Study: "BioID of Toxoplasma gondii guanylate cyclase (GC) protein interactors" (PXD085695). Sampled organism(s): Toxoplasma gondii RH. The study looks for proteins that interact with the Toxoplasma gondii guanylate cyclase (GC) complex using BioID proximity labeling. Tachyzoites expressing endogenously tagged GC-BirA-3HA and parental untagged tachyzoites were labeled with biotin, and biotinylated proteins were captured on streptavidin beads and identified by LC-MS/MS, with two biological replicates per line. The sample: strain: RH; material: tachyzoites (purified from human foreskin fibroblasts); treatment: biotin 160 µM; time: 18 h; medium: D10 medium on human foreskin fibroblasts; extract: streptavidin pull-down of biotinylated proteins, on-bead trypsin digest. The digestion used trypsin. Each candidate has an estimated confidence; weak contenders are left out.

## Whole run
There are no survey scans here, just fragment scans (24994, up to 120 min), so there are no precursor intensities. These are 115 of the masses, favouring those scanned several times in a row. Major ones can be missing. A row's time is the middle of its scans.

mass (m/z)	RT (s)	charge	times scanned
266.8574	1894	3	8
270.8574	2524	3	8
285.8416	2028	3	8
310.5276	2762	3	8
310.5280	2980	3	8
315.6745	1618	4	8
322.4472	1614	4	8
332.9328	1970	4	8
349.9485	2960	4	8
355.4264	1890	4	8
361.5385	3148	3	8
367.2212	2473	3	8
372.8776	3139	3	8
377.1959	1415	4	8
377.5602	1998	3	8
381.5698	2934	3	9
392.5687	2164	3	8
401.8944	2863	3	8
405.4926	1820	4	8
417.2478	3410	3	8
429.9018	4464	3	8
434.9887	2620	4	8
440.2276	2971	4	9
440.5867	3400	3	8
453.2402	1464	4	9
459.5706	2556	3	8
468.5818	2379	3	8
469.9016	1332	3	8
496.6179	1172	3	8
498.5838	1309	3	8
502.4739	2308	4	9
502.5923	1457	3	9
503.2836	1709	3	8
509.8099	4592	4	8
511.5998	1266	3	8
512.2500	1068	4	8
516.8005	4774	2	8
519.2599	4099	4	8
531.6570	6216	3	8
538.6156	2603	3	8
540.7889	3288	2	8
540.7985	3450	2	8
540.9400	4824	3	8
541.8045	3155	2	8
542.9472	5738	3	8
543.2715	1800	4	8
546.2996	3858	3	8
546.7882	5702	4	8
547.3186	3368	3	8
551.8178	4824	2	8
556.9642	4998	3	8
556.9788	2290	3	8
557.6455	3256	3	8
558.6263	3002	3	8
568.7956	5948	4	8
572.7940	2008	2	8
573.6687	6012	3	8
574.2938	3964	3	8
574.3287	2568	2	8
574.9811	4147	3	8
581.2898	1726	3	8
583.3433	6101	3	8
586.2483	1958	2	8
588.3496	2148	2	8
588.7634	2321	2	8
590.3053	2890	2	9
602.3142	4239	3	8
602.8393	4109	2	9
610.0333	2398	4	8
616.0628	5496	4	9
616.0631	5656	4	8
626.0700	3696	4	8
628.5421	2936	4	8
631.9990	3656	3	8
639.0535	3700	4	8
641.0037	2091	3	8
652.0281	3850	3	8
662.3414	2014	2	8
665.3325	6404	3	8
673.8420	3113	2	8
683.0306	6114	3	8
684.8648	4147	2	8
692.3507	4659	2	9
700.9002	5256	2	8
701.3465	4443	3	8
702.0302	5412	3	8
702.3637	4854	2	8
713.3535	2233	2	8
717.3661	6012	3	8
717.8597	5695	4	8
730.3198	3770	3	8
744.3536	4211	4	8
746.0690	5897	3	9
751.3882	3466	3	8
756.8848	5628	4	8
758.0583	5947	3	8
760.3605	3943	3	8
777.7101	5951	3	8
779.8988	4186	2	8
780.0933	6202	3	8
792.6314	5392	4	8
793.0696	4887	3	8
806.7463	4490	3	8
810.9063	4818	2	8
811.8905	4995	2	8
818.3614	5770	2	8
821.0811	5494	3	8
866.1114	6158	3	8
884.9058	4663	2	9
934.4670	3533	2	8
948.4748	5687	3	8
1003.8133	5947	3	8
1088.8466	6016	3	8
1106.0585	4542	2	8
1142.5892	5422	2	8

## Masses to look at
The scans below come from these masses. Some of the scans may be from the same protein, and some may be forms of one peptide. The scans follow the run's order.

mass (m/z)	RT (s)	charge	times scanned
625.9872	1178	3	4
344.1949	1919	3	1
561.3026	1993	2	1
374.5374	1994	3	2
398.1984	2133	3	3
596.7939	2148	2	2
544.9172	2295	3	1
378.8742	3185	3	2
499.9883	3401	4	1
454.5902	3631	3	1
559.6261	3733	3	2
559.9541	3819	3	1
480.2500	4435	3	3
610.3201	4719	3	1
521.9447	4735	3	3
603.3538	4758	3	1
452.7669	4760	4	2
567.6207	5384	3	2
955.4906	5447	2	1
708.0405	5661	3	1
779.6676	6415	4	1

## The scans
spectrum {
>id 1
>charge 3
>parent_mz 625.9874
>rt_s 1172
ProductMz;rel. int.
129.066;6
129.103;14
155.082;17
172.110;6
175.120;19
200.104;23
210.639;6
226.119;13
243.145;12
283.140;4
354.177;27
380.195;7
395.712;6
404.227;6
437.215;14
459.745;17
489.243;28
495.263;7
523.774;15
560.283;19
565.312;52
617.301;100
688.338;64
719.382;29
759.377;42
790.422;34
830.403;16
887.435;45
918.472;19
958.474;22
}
Possible identities:
- KGPGGPAPGAQAGAAAGAGQER - 0.99
Protein: Nuclear transport factor 2 (Ntf2) domain-containing protein (BN1205_103690, B9PP21)
Fragment ions: 617.301 [y6], 688.338 [y7], 565.312 [b7], 887.435 [y10], 759.377 [y8], 790.422 [b10], 719.382 [b9], 489.243 [y4], 354.177 [int(PGAQ)], 200.104 [int(AQ)], 958.474 [y11], 175.120 [y1], 560.283 [y5], 918.472 [b11], 459.745 [b11^2+], 155.082 [int(GP)], 523.774 [b13^2+], 226.119 [int(GPA)], 495.263 [b12^2+], 380.195 [y8^2+], 129.066 [int(GA)], 395.712 [b10^2+], 172.110 [int(AQ-CO)], 283.140 [int(GGPA)]

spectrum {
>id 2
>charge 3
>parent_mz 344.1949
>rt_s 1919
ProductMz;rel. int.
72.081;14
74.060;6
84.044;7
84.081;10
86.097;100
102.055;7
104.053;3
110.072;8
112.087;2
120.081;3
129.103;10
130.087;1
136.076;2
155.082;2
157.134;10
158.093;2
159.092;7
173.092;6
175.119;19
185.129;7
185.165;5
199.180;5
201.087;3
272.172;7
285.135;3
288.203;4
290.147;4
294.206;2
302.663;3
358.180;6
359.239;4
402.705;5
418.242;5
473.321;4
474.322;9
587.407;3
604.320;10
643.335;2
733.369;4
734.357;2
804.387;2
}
Possible identities:
- ILAEWKDR - 0.99
Protein: isoleucine--tRNA ligase (TGRH88_023010, A0A7J6KGE0)
Fragment ions: 86.097 [imm L/I], 175.119 [y1], 604.320 [y4], 157.134 [int(LA-CO)], 84.081 [imm K-NH3], 84.044 [imm E-H2O], 159.092 [imm W], 102.055 [imm E], 185.129 [int(LA)], 173.092 [int(AE-CO)], 358.180 [y5-H2O^2+], 418.242 [y3], 199.180 [a2], 402.705 [y6^2+], 290.147 [y2], 733.369 [y5], 302.663 [y4^2+], 201.087 [int(AE)], 158.093 [y1-NH3], 112.087 [imm R-NH3]

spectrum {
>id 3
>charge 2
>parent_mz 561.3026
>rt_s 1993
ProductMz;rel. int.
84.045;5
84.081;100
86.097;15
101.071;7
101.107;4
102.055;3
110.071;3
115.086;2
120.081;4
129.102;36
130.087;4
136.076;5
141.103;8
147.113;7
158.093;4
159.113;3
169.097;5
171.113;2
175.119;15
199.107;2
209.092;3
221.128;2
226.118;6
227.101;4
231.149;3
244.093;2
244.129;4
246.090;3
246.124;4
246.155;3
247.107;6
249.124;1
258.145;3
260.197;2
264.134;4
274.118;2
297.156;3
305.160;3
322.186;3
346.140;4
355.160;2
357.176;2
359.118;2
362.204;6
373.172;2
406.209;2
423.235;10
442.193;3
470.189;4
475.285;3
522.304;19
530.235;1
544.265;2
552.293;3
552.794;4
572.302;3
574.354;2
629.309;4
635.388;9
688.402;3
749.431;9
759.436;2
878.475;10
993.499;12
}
Possible identities:
- KDENIVTFR - 0.99
Protein: isoleucine--tRNA ligase (TGRH88_023010, A0A7J6KGE0)
Fragment ions: 84.081 [imm K-NH3], 522.304 [y4], 175.119 [y1], 86.097 [imm L/I], 993.499 [y8], 423.235 [y3], 878.475 [y7], 635.388 [y5], 749.431 [y6], 226.118 [b2-H2O], 84.045 [imm E-H2O], 120.081 [imm F], 470.189 [b4-NH3], 552.794 [parent-NH3^2+], 101.107 [a1], 158.093 [y1-NH3], 227.101 [b2-NH3], 244.129 [b2], 305.160 [y2-NH3], 552.293 [parent-H2O^2+], 322.186 [y2], 102.055 [imm E], 359.118 [int(DEN)], 373.172 [b3], 406.209 [y3-NH3], 357.176 [int(ENI)], 355.160 [b3-H2O]

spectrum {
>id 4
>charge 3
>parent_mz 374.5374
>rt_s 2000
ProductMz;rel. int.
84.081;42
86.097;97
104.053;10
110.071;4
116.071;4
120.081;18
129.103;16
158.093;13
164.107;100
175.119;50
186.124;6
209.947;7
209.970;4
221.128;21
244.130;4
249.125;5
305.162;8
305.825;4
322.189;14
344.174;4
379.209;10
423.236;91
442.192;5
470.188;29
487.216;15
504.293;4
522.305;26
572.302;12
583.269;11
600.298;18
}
The same neutral mass as scan 3, at another charge and at about the same time. Recurring here: scan 3's b2, y1, y2, y3 and y4.
Possible identities:
- KDENIVTFR - 0.99
Protein: isoleucine--tRNA ligase (TGRH88_023010, A0A7J6KGE0)
Fragment ions: 86.097 [imm L/I], 423.236 [y3], 175.119 [y1], 84.081 [imm K-NH3], 470.188 [b4-NH3], 522.305 [y4], 221.128 [int(TF-CO)], 120.081 [imm F], 600.298 [b5], 487.216 [b4], 322.189 [y2], 158.093 [y1-NH3], 572.302 [a5], 583.269 [b5-NH3], 305.162 [y2-NH3], 249.125 [int(TF)], 244.130 [b2], 504.293 [y4-H2O]

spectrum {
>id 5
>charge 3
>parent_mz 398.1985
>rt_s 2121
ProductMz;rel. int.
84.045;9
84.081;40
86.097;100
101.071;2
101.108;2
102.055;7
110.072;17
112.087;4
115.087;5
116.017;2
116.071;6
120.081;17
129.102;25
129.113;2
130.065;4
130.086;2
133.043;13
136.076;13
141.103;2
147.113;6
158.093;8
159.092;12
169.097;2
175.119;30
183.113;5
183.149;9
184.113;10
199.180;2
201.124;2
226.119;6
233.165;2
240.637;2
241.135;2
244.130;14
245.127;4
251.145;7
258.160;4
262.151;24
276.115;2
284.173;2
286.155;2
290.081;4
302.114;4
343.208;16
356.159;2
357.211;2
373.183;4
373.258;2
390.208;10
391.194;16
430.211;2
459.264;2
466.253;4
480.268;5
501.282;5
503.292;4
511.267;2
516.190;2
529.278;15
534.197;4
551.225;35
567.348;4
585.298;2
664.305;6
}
Possible identities:
- KDWVLC(+57.02)ESR - 0.99
Protein: isoleucine--tRNA ligase (TGRH88_023010, A0A7J6KGE0)
Fragment ions: 86.097 [imm L/I], 84.081 [imm K-NH3], 551.225 [y4], 175.119 [y1], 262.151 [y2], 391.194 [y3], 529.278 [b4], 244.130 [b2], 133.043 [imm C(cam)], 159.092 [imm W], 84.045 [imm E-H2O], 158.093 [y1-NH3], 102.055 [imm E], 664.305 [y5], 226.119 [b2-H2O], 501.282 [a4], 302.114 [int(DW)], 258.160 [int(WV-CO)], 373.183 [y3-H2O], 534.197 [y4-NH3], 245.127 [y2-NH3], 290.081 [int(C(+57.02)E)], 112.087 [imm R-NH3], 430.211 [b3], 511.267 [b4-H2O], 286.155 [int(WV)], 129.113 [imm R], 101.108 [a1], 276.115 [y4^2+]

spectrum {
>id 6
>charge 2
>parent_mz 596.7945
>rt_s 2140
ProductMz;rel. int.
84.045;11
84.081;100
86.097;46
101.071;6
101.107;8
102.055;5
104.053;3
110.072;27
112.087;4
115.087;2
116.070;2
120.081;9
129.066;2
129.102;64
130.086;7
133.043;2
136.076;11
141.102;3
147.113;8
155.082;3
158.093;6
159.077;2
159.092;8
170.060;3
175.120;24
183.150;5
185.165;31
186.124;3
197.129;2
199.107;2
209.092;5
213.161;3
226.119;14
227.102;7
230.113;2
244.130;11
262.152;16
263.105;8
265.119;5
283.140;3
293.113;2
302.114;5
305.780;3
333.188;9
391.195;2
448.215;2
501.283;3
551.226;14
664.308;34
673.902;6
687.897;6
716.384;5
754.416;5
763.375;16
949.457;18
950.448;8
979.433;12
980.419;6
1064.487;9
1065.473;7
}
The same neutral mass as scan 5, in a different charge state and at about the same time. Shared peaks include scan 5's b2, y1, y2, y3, y4 and y5.
Possible identities:
- KDWVLC(+57.02)ESR - 0.99
Protein: isoleucine--tRNA ligase (TGRH88_023010, A0A7J6KGE0)
Fragment ions: 84.081 [imm K-NH3], 86.097 [imm L/I], 664.308 [y5], 175.120 [y1], 949.457 [y7], 262.152 [y2], 763.375 [y6], 551.226 [y4], 226.119 [b2-H2O], 244.130 [b2], 84.045 [imm E-H2O], 1064.487 [y8], 159.092 [imm W], 101.107 [a1], 227.102 [b2-NH3], 158.093 [y1-NH3], 102.055 [imm E], 112.087 [imm R-NH3], 391.195 [y3], 133.043 [imm C(cam)]

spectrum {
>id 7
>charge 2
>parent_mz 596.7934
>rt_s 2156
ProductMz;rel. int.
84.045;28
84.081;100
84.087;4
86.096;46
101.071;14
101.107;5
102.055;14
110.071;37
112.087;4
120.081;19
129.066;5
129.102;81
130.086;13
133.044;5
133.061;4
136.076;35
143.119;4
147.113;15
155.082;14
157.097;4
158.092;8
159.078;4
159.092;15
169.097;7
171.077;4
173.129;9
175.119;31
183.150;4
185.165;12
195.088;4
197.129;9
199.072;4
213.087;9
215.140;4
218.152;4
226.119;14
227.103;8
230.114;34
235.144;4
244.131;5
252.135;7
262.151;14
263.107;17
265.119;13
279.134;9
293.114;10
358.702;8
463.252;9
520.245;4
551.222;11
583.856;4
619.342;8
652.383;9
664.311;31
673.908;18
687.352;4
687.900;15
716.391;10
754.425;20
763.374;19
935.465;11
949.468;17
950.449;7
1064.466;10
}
The same neutral mass as scan 5, in a different charge state. Recurring here: scan 5's b2, y1, y2, y4 and y5.
Possible identities:
- KDWVLC(+57.02)ESR - 0.99
Protein: isoleucine--tRNA ligase (TGRH88_023010, A0A7J6KGE0)
Fragment ions: 84.081 [imm K-NH3], 86.096 [imm L/I], 175.119 [y1], 664.311 [y5], 84.045 [imm E-H2O], 763.374 [y6], 949.468 [y7], 159.092 [imm W], 262.151 [y2], 102.055 [imm E], 226.119 [b2-H2O], 551.222 [y4], 1064.466 [y8], 158.092 [y1-NH3], 227.103 [b2-NH3], 244.131 [b2], 101.107 [a1], 133.044 [imm C(cam)], 112.087 [imm R-NH3]

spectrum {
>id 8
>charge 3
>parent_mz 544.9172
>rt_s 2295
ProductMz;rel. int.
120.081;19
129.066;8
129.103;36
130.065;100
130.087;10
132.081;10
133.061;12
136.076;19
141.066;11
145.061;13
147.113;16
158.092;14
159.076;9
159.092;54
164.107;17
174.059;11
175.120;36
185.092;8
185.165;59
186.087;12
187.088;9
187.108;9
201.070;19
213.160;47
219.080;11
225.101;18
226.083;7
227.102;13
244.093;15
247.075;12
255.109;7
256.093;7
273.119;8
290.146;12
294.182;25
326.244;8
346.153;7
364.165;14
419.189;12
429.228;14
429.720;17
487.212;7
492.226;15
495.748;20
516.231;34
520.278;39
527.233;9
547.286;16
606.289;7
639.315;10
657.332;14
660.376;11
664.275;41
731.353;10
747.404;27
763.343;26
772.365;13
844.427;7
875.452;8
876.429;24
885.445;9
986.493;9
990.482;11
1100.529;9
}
Possible identities:
- MDGTQNTIDHPEFK - 0.99
Protein: protein disulfide-isomerase (BN1205_035910, A0A0F7UTV2)
Fragment ions: 520.278 [y4], 129.103 [y1-H2O], 294.182 [y2], 120.081 [imm F], 147.113 [y1], 657.332 [y5], 772.365 [y6], 247.075 [b2], 219.080 [a2], 639.315 [y5-H2O], 130.087 [y1-NH3], 1100.529 [y9], 885.445 [y7], 986.493 [y8], 606.289 [y10-NH3^2+]

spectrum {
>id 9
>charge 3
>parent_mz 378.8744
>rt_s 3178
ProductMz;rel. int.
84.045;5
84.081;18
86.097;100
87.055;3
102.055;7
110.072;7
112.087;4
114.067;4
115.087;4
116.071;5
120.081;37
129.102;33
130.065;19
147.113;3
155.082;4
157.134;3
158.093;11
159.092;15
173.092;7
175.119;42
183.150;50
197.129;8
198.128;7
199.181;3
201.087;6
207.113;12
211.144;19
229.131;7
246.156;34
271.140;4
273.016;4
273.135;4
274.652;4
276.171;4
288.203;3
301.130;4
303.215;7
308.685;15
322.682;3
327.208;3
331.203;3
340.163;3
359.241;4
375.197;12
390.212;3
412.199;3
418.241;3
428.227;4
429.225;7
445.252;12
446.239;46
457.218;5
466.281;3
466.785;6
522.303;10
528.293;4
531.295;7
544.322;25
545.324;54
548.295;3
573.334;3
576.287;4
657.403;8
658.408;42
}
Possible identities:
- FKNWLAEAR - 0.99
Protein: isoleucine--tRNA ligase (TGRH88_023010, A0A7J6KGE0)
Fragment ions: 86.097 [imm L/I], 446.239 [y4], 175.119 [y1], 120.081 [imm F], 246.156 [y2], 84.081 [imm K-NH3], 159.092 [imm W], 375.197 [y3], 158.093 [y1-NH3], 429.225 [int(KNW)], 102.055 [imm E], 229.131 [y2-NH3], 84.045 [imm E-H2O], 576.287 [b4], 112.087 [imm R-NH3], 276.171 [b2], 428.227 [y4-H2O], 87.055 [imm N], 548.295 [a4], 390.212 [b3]

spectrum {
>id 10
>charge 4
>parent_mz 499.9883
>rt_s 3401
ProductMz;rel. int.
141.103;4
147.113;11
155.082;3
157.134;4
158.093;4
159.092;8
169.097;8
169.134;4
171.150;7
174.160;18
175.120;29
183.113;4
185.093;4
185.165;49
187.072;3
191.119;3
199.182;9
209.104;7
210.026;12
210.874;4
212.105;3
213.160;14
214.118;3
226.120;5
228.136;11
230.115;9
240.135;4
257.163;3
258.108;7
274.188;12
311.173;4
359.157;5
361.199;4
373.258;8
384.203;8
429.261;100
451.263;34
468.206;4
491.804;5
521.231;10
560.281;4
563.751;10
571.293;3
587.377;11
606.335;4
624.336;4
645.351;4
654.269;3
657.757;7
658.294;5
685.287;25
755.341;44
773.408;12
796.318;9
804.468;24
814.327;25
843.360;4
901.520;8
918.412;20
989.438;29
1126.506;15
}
Possible identities:
- LVVNADC(+57.02)VHAYPHC(+57.02)WR - 0.99
Protein: isoleucine--tRNA ligase (TGRH88_023010, A0A7J6KGE0)
Fragment ions: 185.165 [a2], 755.341 [y5], 175.120 [y1], 989.438 [y7], 918.412 [y6], 1126.506 [y8], 213.160 [b2], 521.231 [y3], 563.751 [y8^2+], 159.092 [imm W], 658.294 [y4], 158.093 [y1-NH3], 843.360 [y13^2+], 468.206 [int(C(+57.02)VHA)], 361.199 [y2]

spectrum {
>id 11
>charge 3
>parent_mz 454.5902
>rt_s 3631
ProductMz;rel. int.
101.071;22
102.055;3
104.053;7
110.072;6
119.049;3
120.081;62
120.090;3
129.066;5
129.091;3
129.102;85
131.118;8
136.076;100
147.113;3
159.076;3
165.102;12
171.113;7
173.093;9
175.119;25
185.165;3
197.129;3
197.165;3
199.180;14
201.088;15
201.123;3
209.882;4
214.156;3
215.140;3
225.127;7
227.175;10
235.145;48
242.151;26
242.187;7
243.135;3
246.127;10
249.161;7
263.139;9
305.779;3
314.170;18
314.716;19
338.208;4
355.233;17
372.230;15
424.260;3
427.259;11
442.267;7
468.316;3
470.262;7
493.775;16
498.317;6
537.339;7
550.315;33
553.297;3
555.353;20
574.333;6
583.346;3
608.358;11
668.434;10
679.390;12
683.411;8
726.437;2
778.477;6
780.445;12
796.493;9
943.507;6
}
Possible identities:
- YVLGADDLALRR - 0.90
Protein: isoleucine--tRNA ligase (TGRH88_023010, A0A7J6KGE0)
Fragment ions: 136.076 [imm Y], 235.145 [a2], 550.315 [y10^2+], 242.151 [int(LGA)], 175.119 [y1], 314.716 [y5^2+], 493.775 [y9^2+], 372.230 [y6^2+], 263.139 [b2], 498.317 [y4-NH3]

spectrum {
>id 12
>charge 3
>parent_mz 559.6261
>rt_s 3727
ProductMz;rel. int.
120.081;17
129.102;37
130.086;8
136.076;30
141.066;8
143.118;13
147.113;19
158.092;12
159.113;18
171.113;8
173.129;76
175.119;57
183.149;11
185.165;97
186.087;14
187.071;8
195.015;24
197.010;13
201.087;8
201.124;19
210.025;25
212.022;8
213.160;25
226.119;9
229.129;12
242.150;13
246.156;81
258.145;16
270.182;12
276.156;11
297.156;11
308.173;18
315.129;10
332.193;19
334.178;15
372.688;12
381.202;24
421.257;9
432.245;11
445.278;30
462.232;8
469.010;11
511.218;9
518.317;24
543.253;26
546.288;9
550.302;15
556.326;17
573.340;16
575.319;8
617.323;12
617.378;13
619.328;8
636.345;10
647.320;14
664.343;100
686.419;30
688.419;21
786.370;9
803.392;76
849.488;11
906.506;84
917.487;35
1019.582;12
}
Possible identities:
- GLHLENPLGEANGVEK - 0.99
Protein: isoleucine--tRNA ligase (TGRH88_023010, A0A7J6KGE0)
Fragment ions: 664.343 [b6], 803.392 [y8], 129.102 [y1-H2O], 381.202 [b7^2+], 147.113 [y1], 308.173 [b3], 258.145 [y2-H2O], 550.302 [b5], 647.320 [b6-NH3], 143.118 [a2], 372.688 [b7-NH3^2+], 617.323 [y6], 432.245 [y4], 276.156 [y2], 636.345 [a6], 315.129 [int(EAN)], 421.257 [b4], 546.288 [y5], 786.370 [y8-NH3], 130.086 [y1-NH3], 171.113 [b2]
Likely co-fragmented peptide: VLGYIQLGQK (2+, m/z 559.83): 213.160 [b2], 270.182 [b3], 332.193 [y3], 445.278 [y4], 573.340 [y5], 686.419 [y6], 849.488 [y7], 906.506 [y8]

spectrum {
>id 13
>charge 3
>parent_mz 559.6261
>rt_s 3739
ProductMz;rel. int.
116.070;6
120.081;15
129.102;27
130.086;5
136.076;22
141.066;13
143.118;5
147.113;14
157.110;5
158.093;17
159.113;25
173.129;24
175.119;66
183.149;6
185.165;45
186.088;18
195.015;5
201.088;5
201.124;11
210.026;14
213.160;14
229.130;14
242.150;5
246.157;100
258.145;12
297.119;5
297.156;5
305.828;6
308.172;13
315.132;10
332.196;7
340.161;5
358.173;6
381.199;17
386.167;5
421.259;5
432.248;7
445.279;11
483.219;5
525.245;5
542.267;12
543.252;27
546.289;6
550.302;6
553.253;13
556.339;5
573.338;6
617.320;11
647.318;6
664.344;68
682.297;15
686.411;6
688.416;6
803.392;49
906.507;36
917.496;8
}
The same precursor as scan 12 and at about the same time. The peaks in common include that scan's b5, b6, b7^2+, y1, y4, y5, y6 and y8.
Possible identities:
- GLHLENPLGEANGVEK - 0.99
Protein: isoleucine--tRNA ligase (TGRH88_023010, A0A7J6KGE0)
Fragment ions: 664.344 [b6], 803.392 [y8], 129.102 [y1-H2O], 381.199 [b7^2+], 147.113 [y1], 308.172 [b3], 258.145 [y2-H2O], 617.320 [y6], 315.132 [int(EAN)], 432.248 [y4], 550.302 [b5], 546.289 [y5], 647.318 [b6-NH3], 143.118 [a2], 297.119 [int(EAN-H2O)], 421.259 [b4], 130.086 [y1-NH3]

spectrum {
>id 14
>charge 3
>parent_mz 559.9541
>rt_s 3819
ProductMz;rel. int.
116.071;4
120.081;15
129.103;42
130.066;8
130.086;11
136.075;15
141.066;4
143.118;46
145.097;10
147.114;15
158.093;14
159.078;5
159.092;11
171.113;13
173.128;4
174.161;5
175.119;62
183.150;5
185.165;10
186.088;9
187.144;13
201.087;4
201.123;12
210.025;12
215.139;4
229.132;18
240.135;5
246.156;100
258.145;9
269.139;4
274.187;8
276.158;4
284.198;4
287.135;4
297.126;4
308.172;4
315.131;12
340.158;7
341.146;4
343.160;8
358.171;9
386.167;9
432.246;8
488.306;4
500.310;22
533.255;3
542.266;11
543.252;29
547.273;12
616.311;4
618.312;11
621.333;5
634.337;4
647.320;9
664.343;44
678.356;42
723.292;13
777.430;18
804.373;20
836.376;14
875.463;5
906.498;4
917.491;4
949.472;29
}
Relative to scan 12, the neutral mass is about 0.98 Da heavier. Recurring here: scan 12's b2, b3, b6, y1, y2 and y4. Shifted by that mass: that scan's y5 to 547.273, y6 to 618.312, y8 to 804.373.
Possible identities:
- GLHLENPLGEAN(+0.98)GVEK - 0.99
Protein: isoleucine--tRNA ligase (TGRH88_023010, A0A7J6KGE0)
Fragment ions: 143.118 [a2], 664.343 [b6], 129.103 [y1-H2O], 804.373 [y8], 147.114 [y1], 171.113 [b2], 547.273 [y5], 130.086 [y1-NH3], 618.312 [y6], 258.145 [y2-H2O], 647.320 [b6-NH3], 432.246 [y4], 130.066 [y2-NH3^2+], 343.160 [int(AN(+0.98)GV)], 308.172 [b3], 276.158 [y2], 341.146 [int(ENP)]

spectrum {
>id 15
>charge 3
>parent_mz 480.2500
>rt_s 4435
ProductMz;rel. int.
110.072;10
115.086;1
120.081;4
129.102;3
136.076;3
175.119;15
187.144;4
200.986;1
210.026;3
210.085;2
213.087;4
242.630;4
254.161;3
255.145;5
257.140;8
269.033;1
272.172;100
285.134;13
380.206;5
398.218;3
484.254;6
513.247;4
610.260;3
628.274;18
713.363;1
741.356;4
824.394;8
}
Possible identities:
- HFIDDITIPDPR - 0.99
Protein: isoleucine--tRNA ligase (TGRH88_023010, A0A7J6KGE0)
Fragment ions: 272.172 [y2], 628.274 [b5], 175.119 [y1], 285.134 [b2], 110.072 [imm H], 824.394 [b7-H2O], 257.140 [a2], 484.254 [y4], 255.145 [y2-NH3], 380.206 [b3-H2O], 120.081 [imm F], 513.247 [b4], 242.630 [y4^2+], 213.087 [int(PD)], 741.356 [b6], 398.218 [b3], 610.260 [b5-H2O], 254.161 [y2-H2O], 713.363 [a6]

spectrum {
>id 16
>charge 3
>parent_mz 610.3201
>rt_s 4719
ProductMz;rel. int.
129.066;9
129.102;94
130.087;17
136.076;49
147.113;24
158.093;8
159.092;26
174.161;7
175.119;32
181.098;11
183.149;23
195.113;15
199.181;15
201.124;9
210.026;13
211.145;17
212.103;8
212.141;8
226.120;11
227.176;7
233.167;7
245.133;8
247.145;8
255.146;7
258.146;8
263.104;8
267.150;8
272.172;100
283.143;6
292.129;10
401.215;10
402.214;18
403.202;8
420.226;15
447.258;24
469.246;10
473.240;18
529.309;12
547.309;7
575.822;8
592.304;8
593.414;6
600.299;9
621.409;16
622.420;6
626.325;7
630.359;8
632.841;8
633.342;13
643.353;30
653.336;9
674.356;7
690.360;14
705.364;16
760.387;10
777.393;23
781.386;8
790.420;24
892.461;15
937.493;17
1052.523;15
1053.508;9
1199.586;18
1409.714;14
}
Possible identities:
- KYQPLFDFFNKEPR - 0.99
Protein: isoleucine--tRNA ligase (TGRH88_023010, A0A7J6KGE0)
Fragment ions: 272.172 [y2], 136.076 [imm Y], 175.119 [y1], 643.353 [y5], 790.420 [y6], 183.149 [int(PL-CO)], 1199.586 [y9], 402.214 [b3-H2O], 473.240 [int(PLFD)], 937.493 [y7], 211.145 [int(PL)], 705.364 [y11^2+], 892.461 [b7], 1052.523 [y8], 420.226 [b3], 1409.714 [y11], 529.309 [y4], 226.120 [int(QP)], 292.129 [int(YQ)], 760.387 [y12-H2O^2+], 401.215 [y3], 469.246 [y7^2+], 600.299 [y9^2+], 403.202 [b3-NH3], 263.104 [int(FD)], 158.093 [y1-NH3], 258.146 [int(KE)], 630.359 [b5], 255.146 [y2-NH3], 626.325 [y5-NH3]

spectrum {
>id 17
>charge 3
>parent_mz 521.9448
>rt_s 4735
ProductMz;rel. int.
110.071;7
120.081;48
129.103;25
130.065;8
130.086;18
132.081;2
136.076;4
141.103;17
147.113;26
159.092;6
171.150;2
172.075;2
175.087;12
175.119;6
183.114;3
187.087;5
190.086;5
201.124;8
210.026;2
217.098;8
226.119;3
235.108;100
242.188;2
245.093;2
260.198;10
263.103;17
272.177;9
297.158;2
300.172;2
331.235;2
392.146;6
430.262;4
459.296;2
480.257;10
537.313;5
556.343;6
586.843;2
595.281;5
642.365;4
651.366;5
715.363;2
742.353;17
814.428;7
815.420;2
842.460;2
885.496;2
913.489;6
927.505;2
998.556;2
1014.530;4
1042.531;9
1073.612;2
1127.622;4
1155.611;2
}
Possible identities:
- DFEVVDRFPGAALK - 0.99
Protein: isoleucine--tRNA ligase (TGRH88_023010, A0A7J6KGE0)
Fragment ions: 235.108 [a2], 120.081 [imm F], 147.113 [y1], 129.103 [y1-H2O], 130.086 [y1-NH3], 263.103 [b2], 260.198 [y2], 392.146 [b3], 556.343 [y6], 651.366 [y12^2+], 537.313 [y10^2+], 430.262 [y8^2+], 642.365 [y12-H2O^2+], 226.119 [int(PGA)], 245.093 [b2-H2O], 586.843 [y11^2+], 297.158 [int(PGAA)], 331.235 [y3], 1073.612 [y10], 459.296 [y5], 242.188 [y2-H2O]

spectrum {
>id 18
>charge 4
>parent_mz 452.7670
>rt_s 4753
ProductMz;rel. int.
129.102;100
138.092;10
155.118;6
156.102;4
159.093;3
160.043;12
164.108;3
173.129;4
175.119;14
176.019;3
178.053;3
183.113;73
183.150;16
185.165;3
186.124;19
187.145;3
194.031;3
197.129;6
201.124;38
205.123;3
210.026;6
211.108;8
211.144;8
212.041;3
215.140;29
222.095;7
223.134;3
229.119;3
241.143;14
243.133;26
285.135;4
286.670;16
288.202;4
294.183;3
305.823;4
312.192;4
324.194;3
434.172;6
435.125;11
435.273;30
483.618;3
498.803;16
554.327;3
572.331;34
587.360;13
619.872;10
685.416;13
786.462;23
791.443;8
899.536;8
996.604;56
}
Possible identities:
- EVLEVGGKPLTIHFLR - 0.99
Protein: isoleucine--tRNA ligase (TGRH88_023010, A0A7J6KGE0)
Fragment ions: 996.604 [y8], 201.124 [a2], 572.331 [y4], 435.273 [y3], 786.462 [y6], 498.803 [y8^2+], 286.670 [y4^2+], 175.119 [y1], 685.416 [y5], 619.872 [y11^2+], 211.108 [b2-H2O], 899.536 [y7], 312.192 [int(PLT)], 288.202 [y2], 324.194 [b3-H2O], 294.183 [int(PLT-H2O)], 229.119 [b2]

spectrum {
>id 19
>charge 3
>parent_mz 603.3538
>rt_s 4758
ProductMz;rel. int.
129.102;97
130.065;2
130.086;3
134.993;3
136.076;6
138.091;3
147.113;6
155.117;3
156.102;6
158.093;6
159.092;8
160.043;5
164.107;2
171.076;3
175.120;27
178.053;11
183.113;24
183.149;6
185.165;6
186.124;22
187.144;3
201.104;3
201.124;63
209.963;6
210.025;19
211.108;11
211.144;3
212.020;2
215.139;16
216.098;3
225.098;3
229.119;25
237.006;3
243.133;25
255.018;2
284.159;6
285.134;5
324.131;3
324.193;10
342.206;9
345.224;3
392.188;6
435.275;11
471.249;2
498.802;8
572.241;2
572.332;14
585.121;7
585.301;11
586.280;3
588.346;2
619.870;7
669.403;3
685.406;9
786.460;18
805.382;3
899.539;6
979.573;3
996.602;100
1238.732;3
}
Same neutral mass as scan 18, in a different charge state and at about the same time. The peaks in common include that scan's y3, y4, y5, y6, y7, y8, y8^2+ and y11^2+.
Possible identities:
- EVLEVGGKPLTIHFLR - 0.99
Protein: isoleucine--tRNA ligase (TGRH88_023010, A0A7J6KGE0)
Fragment ions: 996.602 [y8], 201.124 [a2], 175.120 [y1], 229.119 [b2], 243.133 [int(LE)], 186.124 [int(GK)], 786.460 [y6], 215.139 [int(LT)], 572.332 [y4], 211.108 [b2-H2O], 435.275 [y3], 324.193 [b3-H2O], 342.206 [b3], 685.406 [y5], 498.802 [y8^2+], 619.870 [y11^2+], 183.149 [int(PL-CO)], 899.539 [y7], 158.093 [y1-NH3], 285.134 [int(HF)], 211.144 [int(PL)], 1238.732 [y11], 979.573 [y8-NH3], 187.144 [int(LT-CO)], 669.403 [y12^2+], 471.249 [b4]

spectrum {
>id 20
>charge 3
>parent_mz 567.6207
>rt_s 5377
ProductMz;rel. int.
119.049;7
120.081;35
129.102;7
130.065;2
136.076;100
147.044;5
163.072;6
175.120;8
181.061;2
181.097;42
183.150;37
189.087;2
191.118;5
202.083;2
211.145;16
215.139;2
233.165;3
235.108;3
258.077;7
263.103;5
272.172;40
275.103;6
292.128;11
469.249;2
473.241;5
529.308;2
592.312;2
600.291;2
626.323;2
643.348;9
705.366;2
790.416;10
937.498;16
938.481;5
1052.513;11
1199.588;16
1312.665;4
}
Against scan 16, this peptide measures about 128.10 Da lighter. The peaks in common include that scan's y5, y6, y7, y7^2+, y8, y9, y9^2+ and y11^2+. Shifted by that mass: that scan's b3 to 292.128 (b2 here).
Possible identities:
- YQPLFDFFNKEPR - 0.99
Protein: isoleucine--tRNA ligase (TGRH88_023010, A0A7J6KGE0)
Fragment ions: 136.076 [imm Y], 272.172 [y2], 183.150 [int(PL-CO)], 120.081 [imm F], 937.498 [y7], 1199.588 [y9], 211.145 [int(PL)], 292.128 [b2], 1052.513 [y8], 790.416 [y6], 643.348 [y5], 175.120 [y1], 275.103 [b2-NH3], 473.241 [int(PLFD)], 263.103 [int(FD)], 1312.665 [y10], 235.108 [int(FD-CO)], 469.249 [y7^2+], 529.308 [y4], 626.323 [y5-NH3], 705.366 [y11^2+], 600.291 [y9^2+]

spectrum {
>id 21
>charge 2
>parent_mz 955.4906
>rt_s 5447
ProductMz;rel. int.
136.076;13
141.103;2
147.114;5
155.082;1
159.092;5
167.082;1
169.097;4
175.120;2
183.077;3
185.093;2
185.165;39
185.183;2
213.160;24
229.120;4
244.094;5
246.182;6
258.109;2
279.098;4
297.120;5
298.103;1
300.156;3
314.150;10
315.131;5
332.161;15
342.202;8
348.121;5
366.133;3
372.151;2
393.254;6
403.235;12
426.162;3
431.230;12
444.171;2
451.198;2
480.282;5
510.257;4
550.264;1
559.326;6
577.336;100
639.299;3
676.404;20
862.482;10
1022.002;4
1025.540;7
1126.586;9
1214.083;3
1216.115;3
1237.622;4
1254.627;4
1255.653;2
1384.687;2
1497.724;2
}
Possible identities:
- LVEANEQTYWVPSFVK - 0.99
Protein: isoleucine--tRNA ligase (TGRH88_023010, A0A7J6KGE0)
Fragment ions: 577.336 [y5], 185.165 [a2], 213.160 [b2], 676.404 [y6], 332.161 [int(PSF)], 136.076 [imm Y], 431.230 [int(VPSF)], 862.482 [y7], 314.150 [int(PSF-H2O)], 1126.586 [y9], 342.202 [b3], 1025.540 [y8], 246.182 [y2], 393.254 [y3], 559.326 [y5-H2O], 297.120 [int(EAN-H2O)], 244.094 [int(NE)], 147.114 [y1], 159.092 [imm W], 480.282 [y4], 315.131 [int(EAN)], 510.257 [b5-NH3], 229.120 [int(VE)], 1254.627 [y10], 1237.622 [y10-NH3], 639.299 [b6-NH3], 300.156 [int(VEA)], 451.198 [int(TYW)], 444.171 [int(EANE)], 185.093 [int(PS)], 372.151 [int(NEQ)], 1497.724 [y12], 258.109 [int(EQ)], 167.082 [int(PS-H2O)], 550.264 [int(TYWV)]

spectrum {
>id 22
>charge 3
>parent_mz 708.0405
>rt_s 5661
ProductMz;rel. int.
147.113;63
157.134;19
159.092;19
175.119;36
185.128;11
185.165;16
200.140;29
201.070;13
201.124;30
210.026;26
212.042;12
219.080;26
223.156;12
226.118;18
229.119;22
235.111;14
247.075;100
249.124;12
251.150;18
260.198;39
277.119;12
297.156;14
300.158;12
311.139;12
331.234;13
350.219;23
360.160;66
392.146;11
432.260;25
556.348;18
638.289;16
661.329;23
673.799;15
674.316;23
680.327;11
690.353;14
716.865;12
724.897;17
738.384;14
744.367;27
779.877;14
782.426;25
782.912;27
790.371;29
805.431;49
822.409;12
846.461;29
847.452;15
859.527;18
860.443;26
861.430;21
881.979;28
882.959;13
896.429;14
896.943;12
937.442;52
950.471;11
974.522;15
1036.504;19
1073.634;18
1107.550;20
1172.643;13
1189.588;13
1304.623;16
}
Compared with scan 17, the neutral mass is about 558.29 Da heavier. Shared peaks include scan 17's y1, y2, y3 and y6.
Possible identities:
- MDLAKDFEVVDRFPGAALK - 0.99
Protein: isoleucine--tRNA ligase (TGRH88_023010, A0A7J6KGE0)
Fragment ions: 247.075 [b2], 360.160 [b3], 147.113 [y1], 260.198 [y2], 846.461 [y15^2+], 881.979 [y16^2+], 219.080 [a2], 674.316 [b6], 226.118 [int(PGA)], 556.348 [y6], 859.527 [y8], 724.897 [y13^2+], 297.156 [int(PGAA)], 331.234 [y3], 300.158 [int(DLA)], 392.146 [int(DFE)]

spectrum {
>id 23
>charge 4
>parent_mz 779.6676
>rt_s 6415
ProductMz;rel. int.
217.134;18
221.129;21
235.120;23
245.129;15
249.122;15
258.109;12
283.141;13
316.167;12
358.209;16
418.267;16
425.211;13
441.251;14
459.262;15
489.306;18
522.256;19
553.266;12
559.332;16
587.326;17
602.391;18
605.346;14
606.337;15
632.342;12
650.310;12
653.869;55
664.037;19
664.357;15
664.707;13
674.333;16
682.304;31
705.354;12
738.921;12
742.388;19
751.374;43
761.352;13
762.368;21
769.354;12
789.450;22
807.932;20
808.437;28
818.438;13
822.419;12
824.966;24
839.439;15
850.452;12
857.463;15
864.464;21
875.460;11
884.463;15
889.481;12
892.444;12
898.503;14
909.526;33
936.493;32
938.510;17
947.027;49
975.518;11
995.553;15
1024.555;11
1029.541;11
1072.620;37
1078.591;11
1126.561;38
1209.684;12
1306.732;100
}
Possible identities:
- GKPIFTFYDGPPFATGLPHYGHILAGTIK - 0.90
Protein: isoleucine--tRNA ligase (TGRH88_023010, A0A7J6KGE0)
Fragment ions: 1306.732 [y12], 653.869 [y12^2+], 947.027 [y18^2+], 1126.561 [b10], 1072.620 [y10], 936.493 [b8-H2O], 824.966 [y16^2+], 235.120 [int(PH)], 789.450 [y15^2+], 664.037 [y19^3+], 217.134 [int(PF-CO)], 489.306 [y5], 602.391 [y6], 587.326 [int(PFATGL)], 938.510 [y18-NH3^2+], 358.209 [y10^3+], 418.267 [y4], 459.262 [int(PIFT)], 245.129 [int(PF)], 995.553 [y19^2+], 898.503 [y17^2+], 605.346 [y11^2+], 738.921 [y14^2+], 316.167 [int(PFA)], 705.354 [int(PHYGHI)], 1209.684 [y11]

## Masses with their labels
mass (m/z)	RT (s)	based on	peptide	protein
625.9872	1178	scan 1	KGPGGPAPGAQAGAAAGAGQER	Nuclear transport factor 2 (Ntf2) domain-containing protein (B9PP21)
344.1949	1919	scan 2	ILAEWKDR	isoleucine--tRNA ligase (A0A7J6KGE0)
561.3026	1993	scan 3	KDENIVTFR	isoleucine--tRNA ligase (A0A7J6KGE0)
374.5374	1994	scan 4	KDENIVTFR	isoleucine--tRNA ligase (A0A7J6KGE0)
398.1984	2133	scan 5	KDWVLC(+57.02)ESR	isoleucine--tRNA ligase (A0A7J6KGE0)
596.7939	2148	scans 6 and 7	KDWVLC(+57.02)ESR	isoleucine--tRNA ligase (A0A7J6KGE0)
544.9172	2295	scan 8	MDGTQNTIDHPEFK	protein disulfide-isomerase (A0A0F7UTV2)
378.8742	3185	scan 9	FKNWLAEAR	isoleucine--tRNA ligase (A0A7J6KGE0)
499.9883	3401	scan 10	LVVNADC(+57.02)VHAYPHC(+57.02)WR	isoleucine--tRNA ligase (A0A7J6KGE0)
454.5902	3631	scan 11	YVLGADDLALRR	isoleucine--tRNA ligase (A0A7J6KGE0)
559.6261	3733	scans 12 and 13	GLHLENPLGEANGVEK	isoleucine--tRNA ligase (A0A7J6KGE0)
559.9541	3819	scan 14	GLHLENPLGEAN(+0.98)GVEK	isoleucine--tRNA ligase (A0A7J6KGE0)
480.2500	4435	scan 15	HFIDDITIPDPR	isoleucine--tRNA ligase (A0A7J6KGE0)
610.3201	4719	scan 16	KYQPLFDFFNKEPR	isoleucine--tRNA ligase (A0A7J6KGE0)
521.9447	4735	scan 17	DFEVVDRFPGAALK	isoleucine--tRNA ligase (A0A7J6KGE0)
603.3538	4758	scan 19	EVLEVGGKPLTIHFLR	isoleucine--tRNA ligase (A0A7J6KGE0)
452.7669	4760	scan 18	EVLEVGGKPLTIHFLR	isoleucine--tRNA ligase (A0A7J6KGE0)
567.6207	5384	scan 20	YQPLFDFFNKEPR	isoleucine--tRNA ligase (A0A7J6KGE0)
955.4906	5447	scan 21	LVEANEQTYWVPSFVK	isoleucine--tRNA ligase (A0A7J6KGE0)
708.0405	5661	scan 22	MDLAKDFEVVDRFPGAALK	isoleucine--tRNA ligase (A0A7J6KGE0)
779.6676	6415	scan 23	GKPIFTFYDGPPFATGLPHYGHILAGTIK	isoleucine--tRNA ligase (A0A7J6KGE0)

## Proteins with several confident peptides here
- Scans 2, 3, 4, 5, 6, 7, 9, 10, 11, 12, 13, 14, 15, 16, 17, 18, 19, 20, 21, 22 and 23: 15 peptides of isoleucine--tRNA ligase (TGRH88_023010, A0A7J6KGE0). These scans cover residues 164-171, 183-211, 403-411, 421-439, 442-464, 551-566, 590-605, 609-617, 665-676, 1103-1114, 1203-1218 and 1226-1241 of its 1242 residues.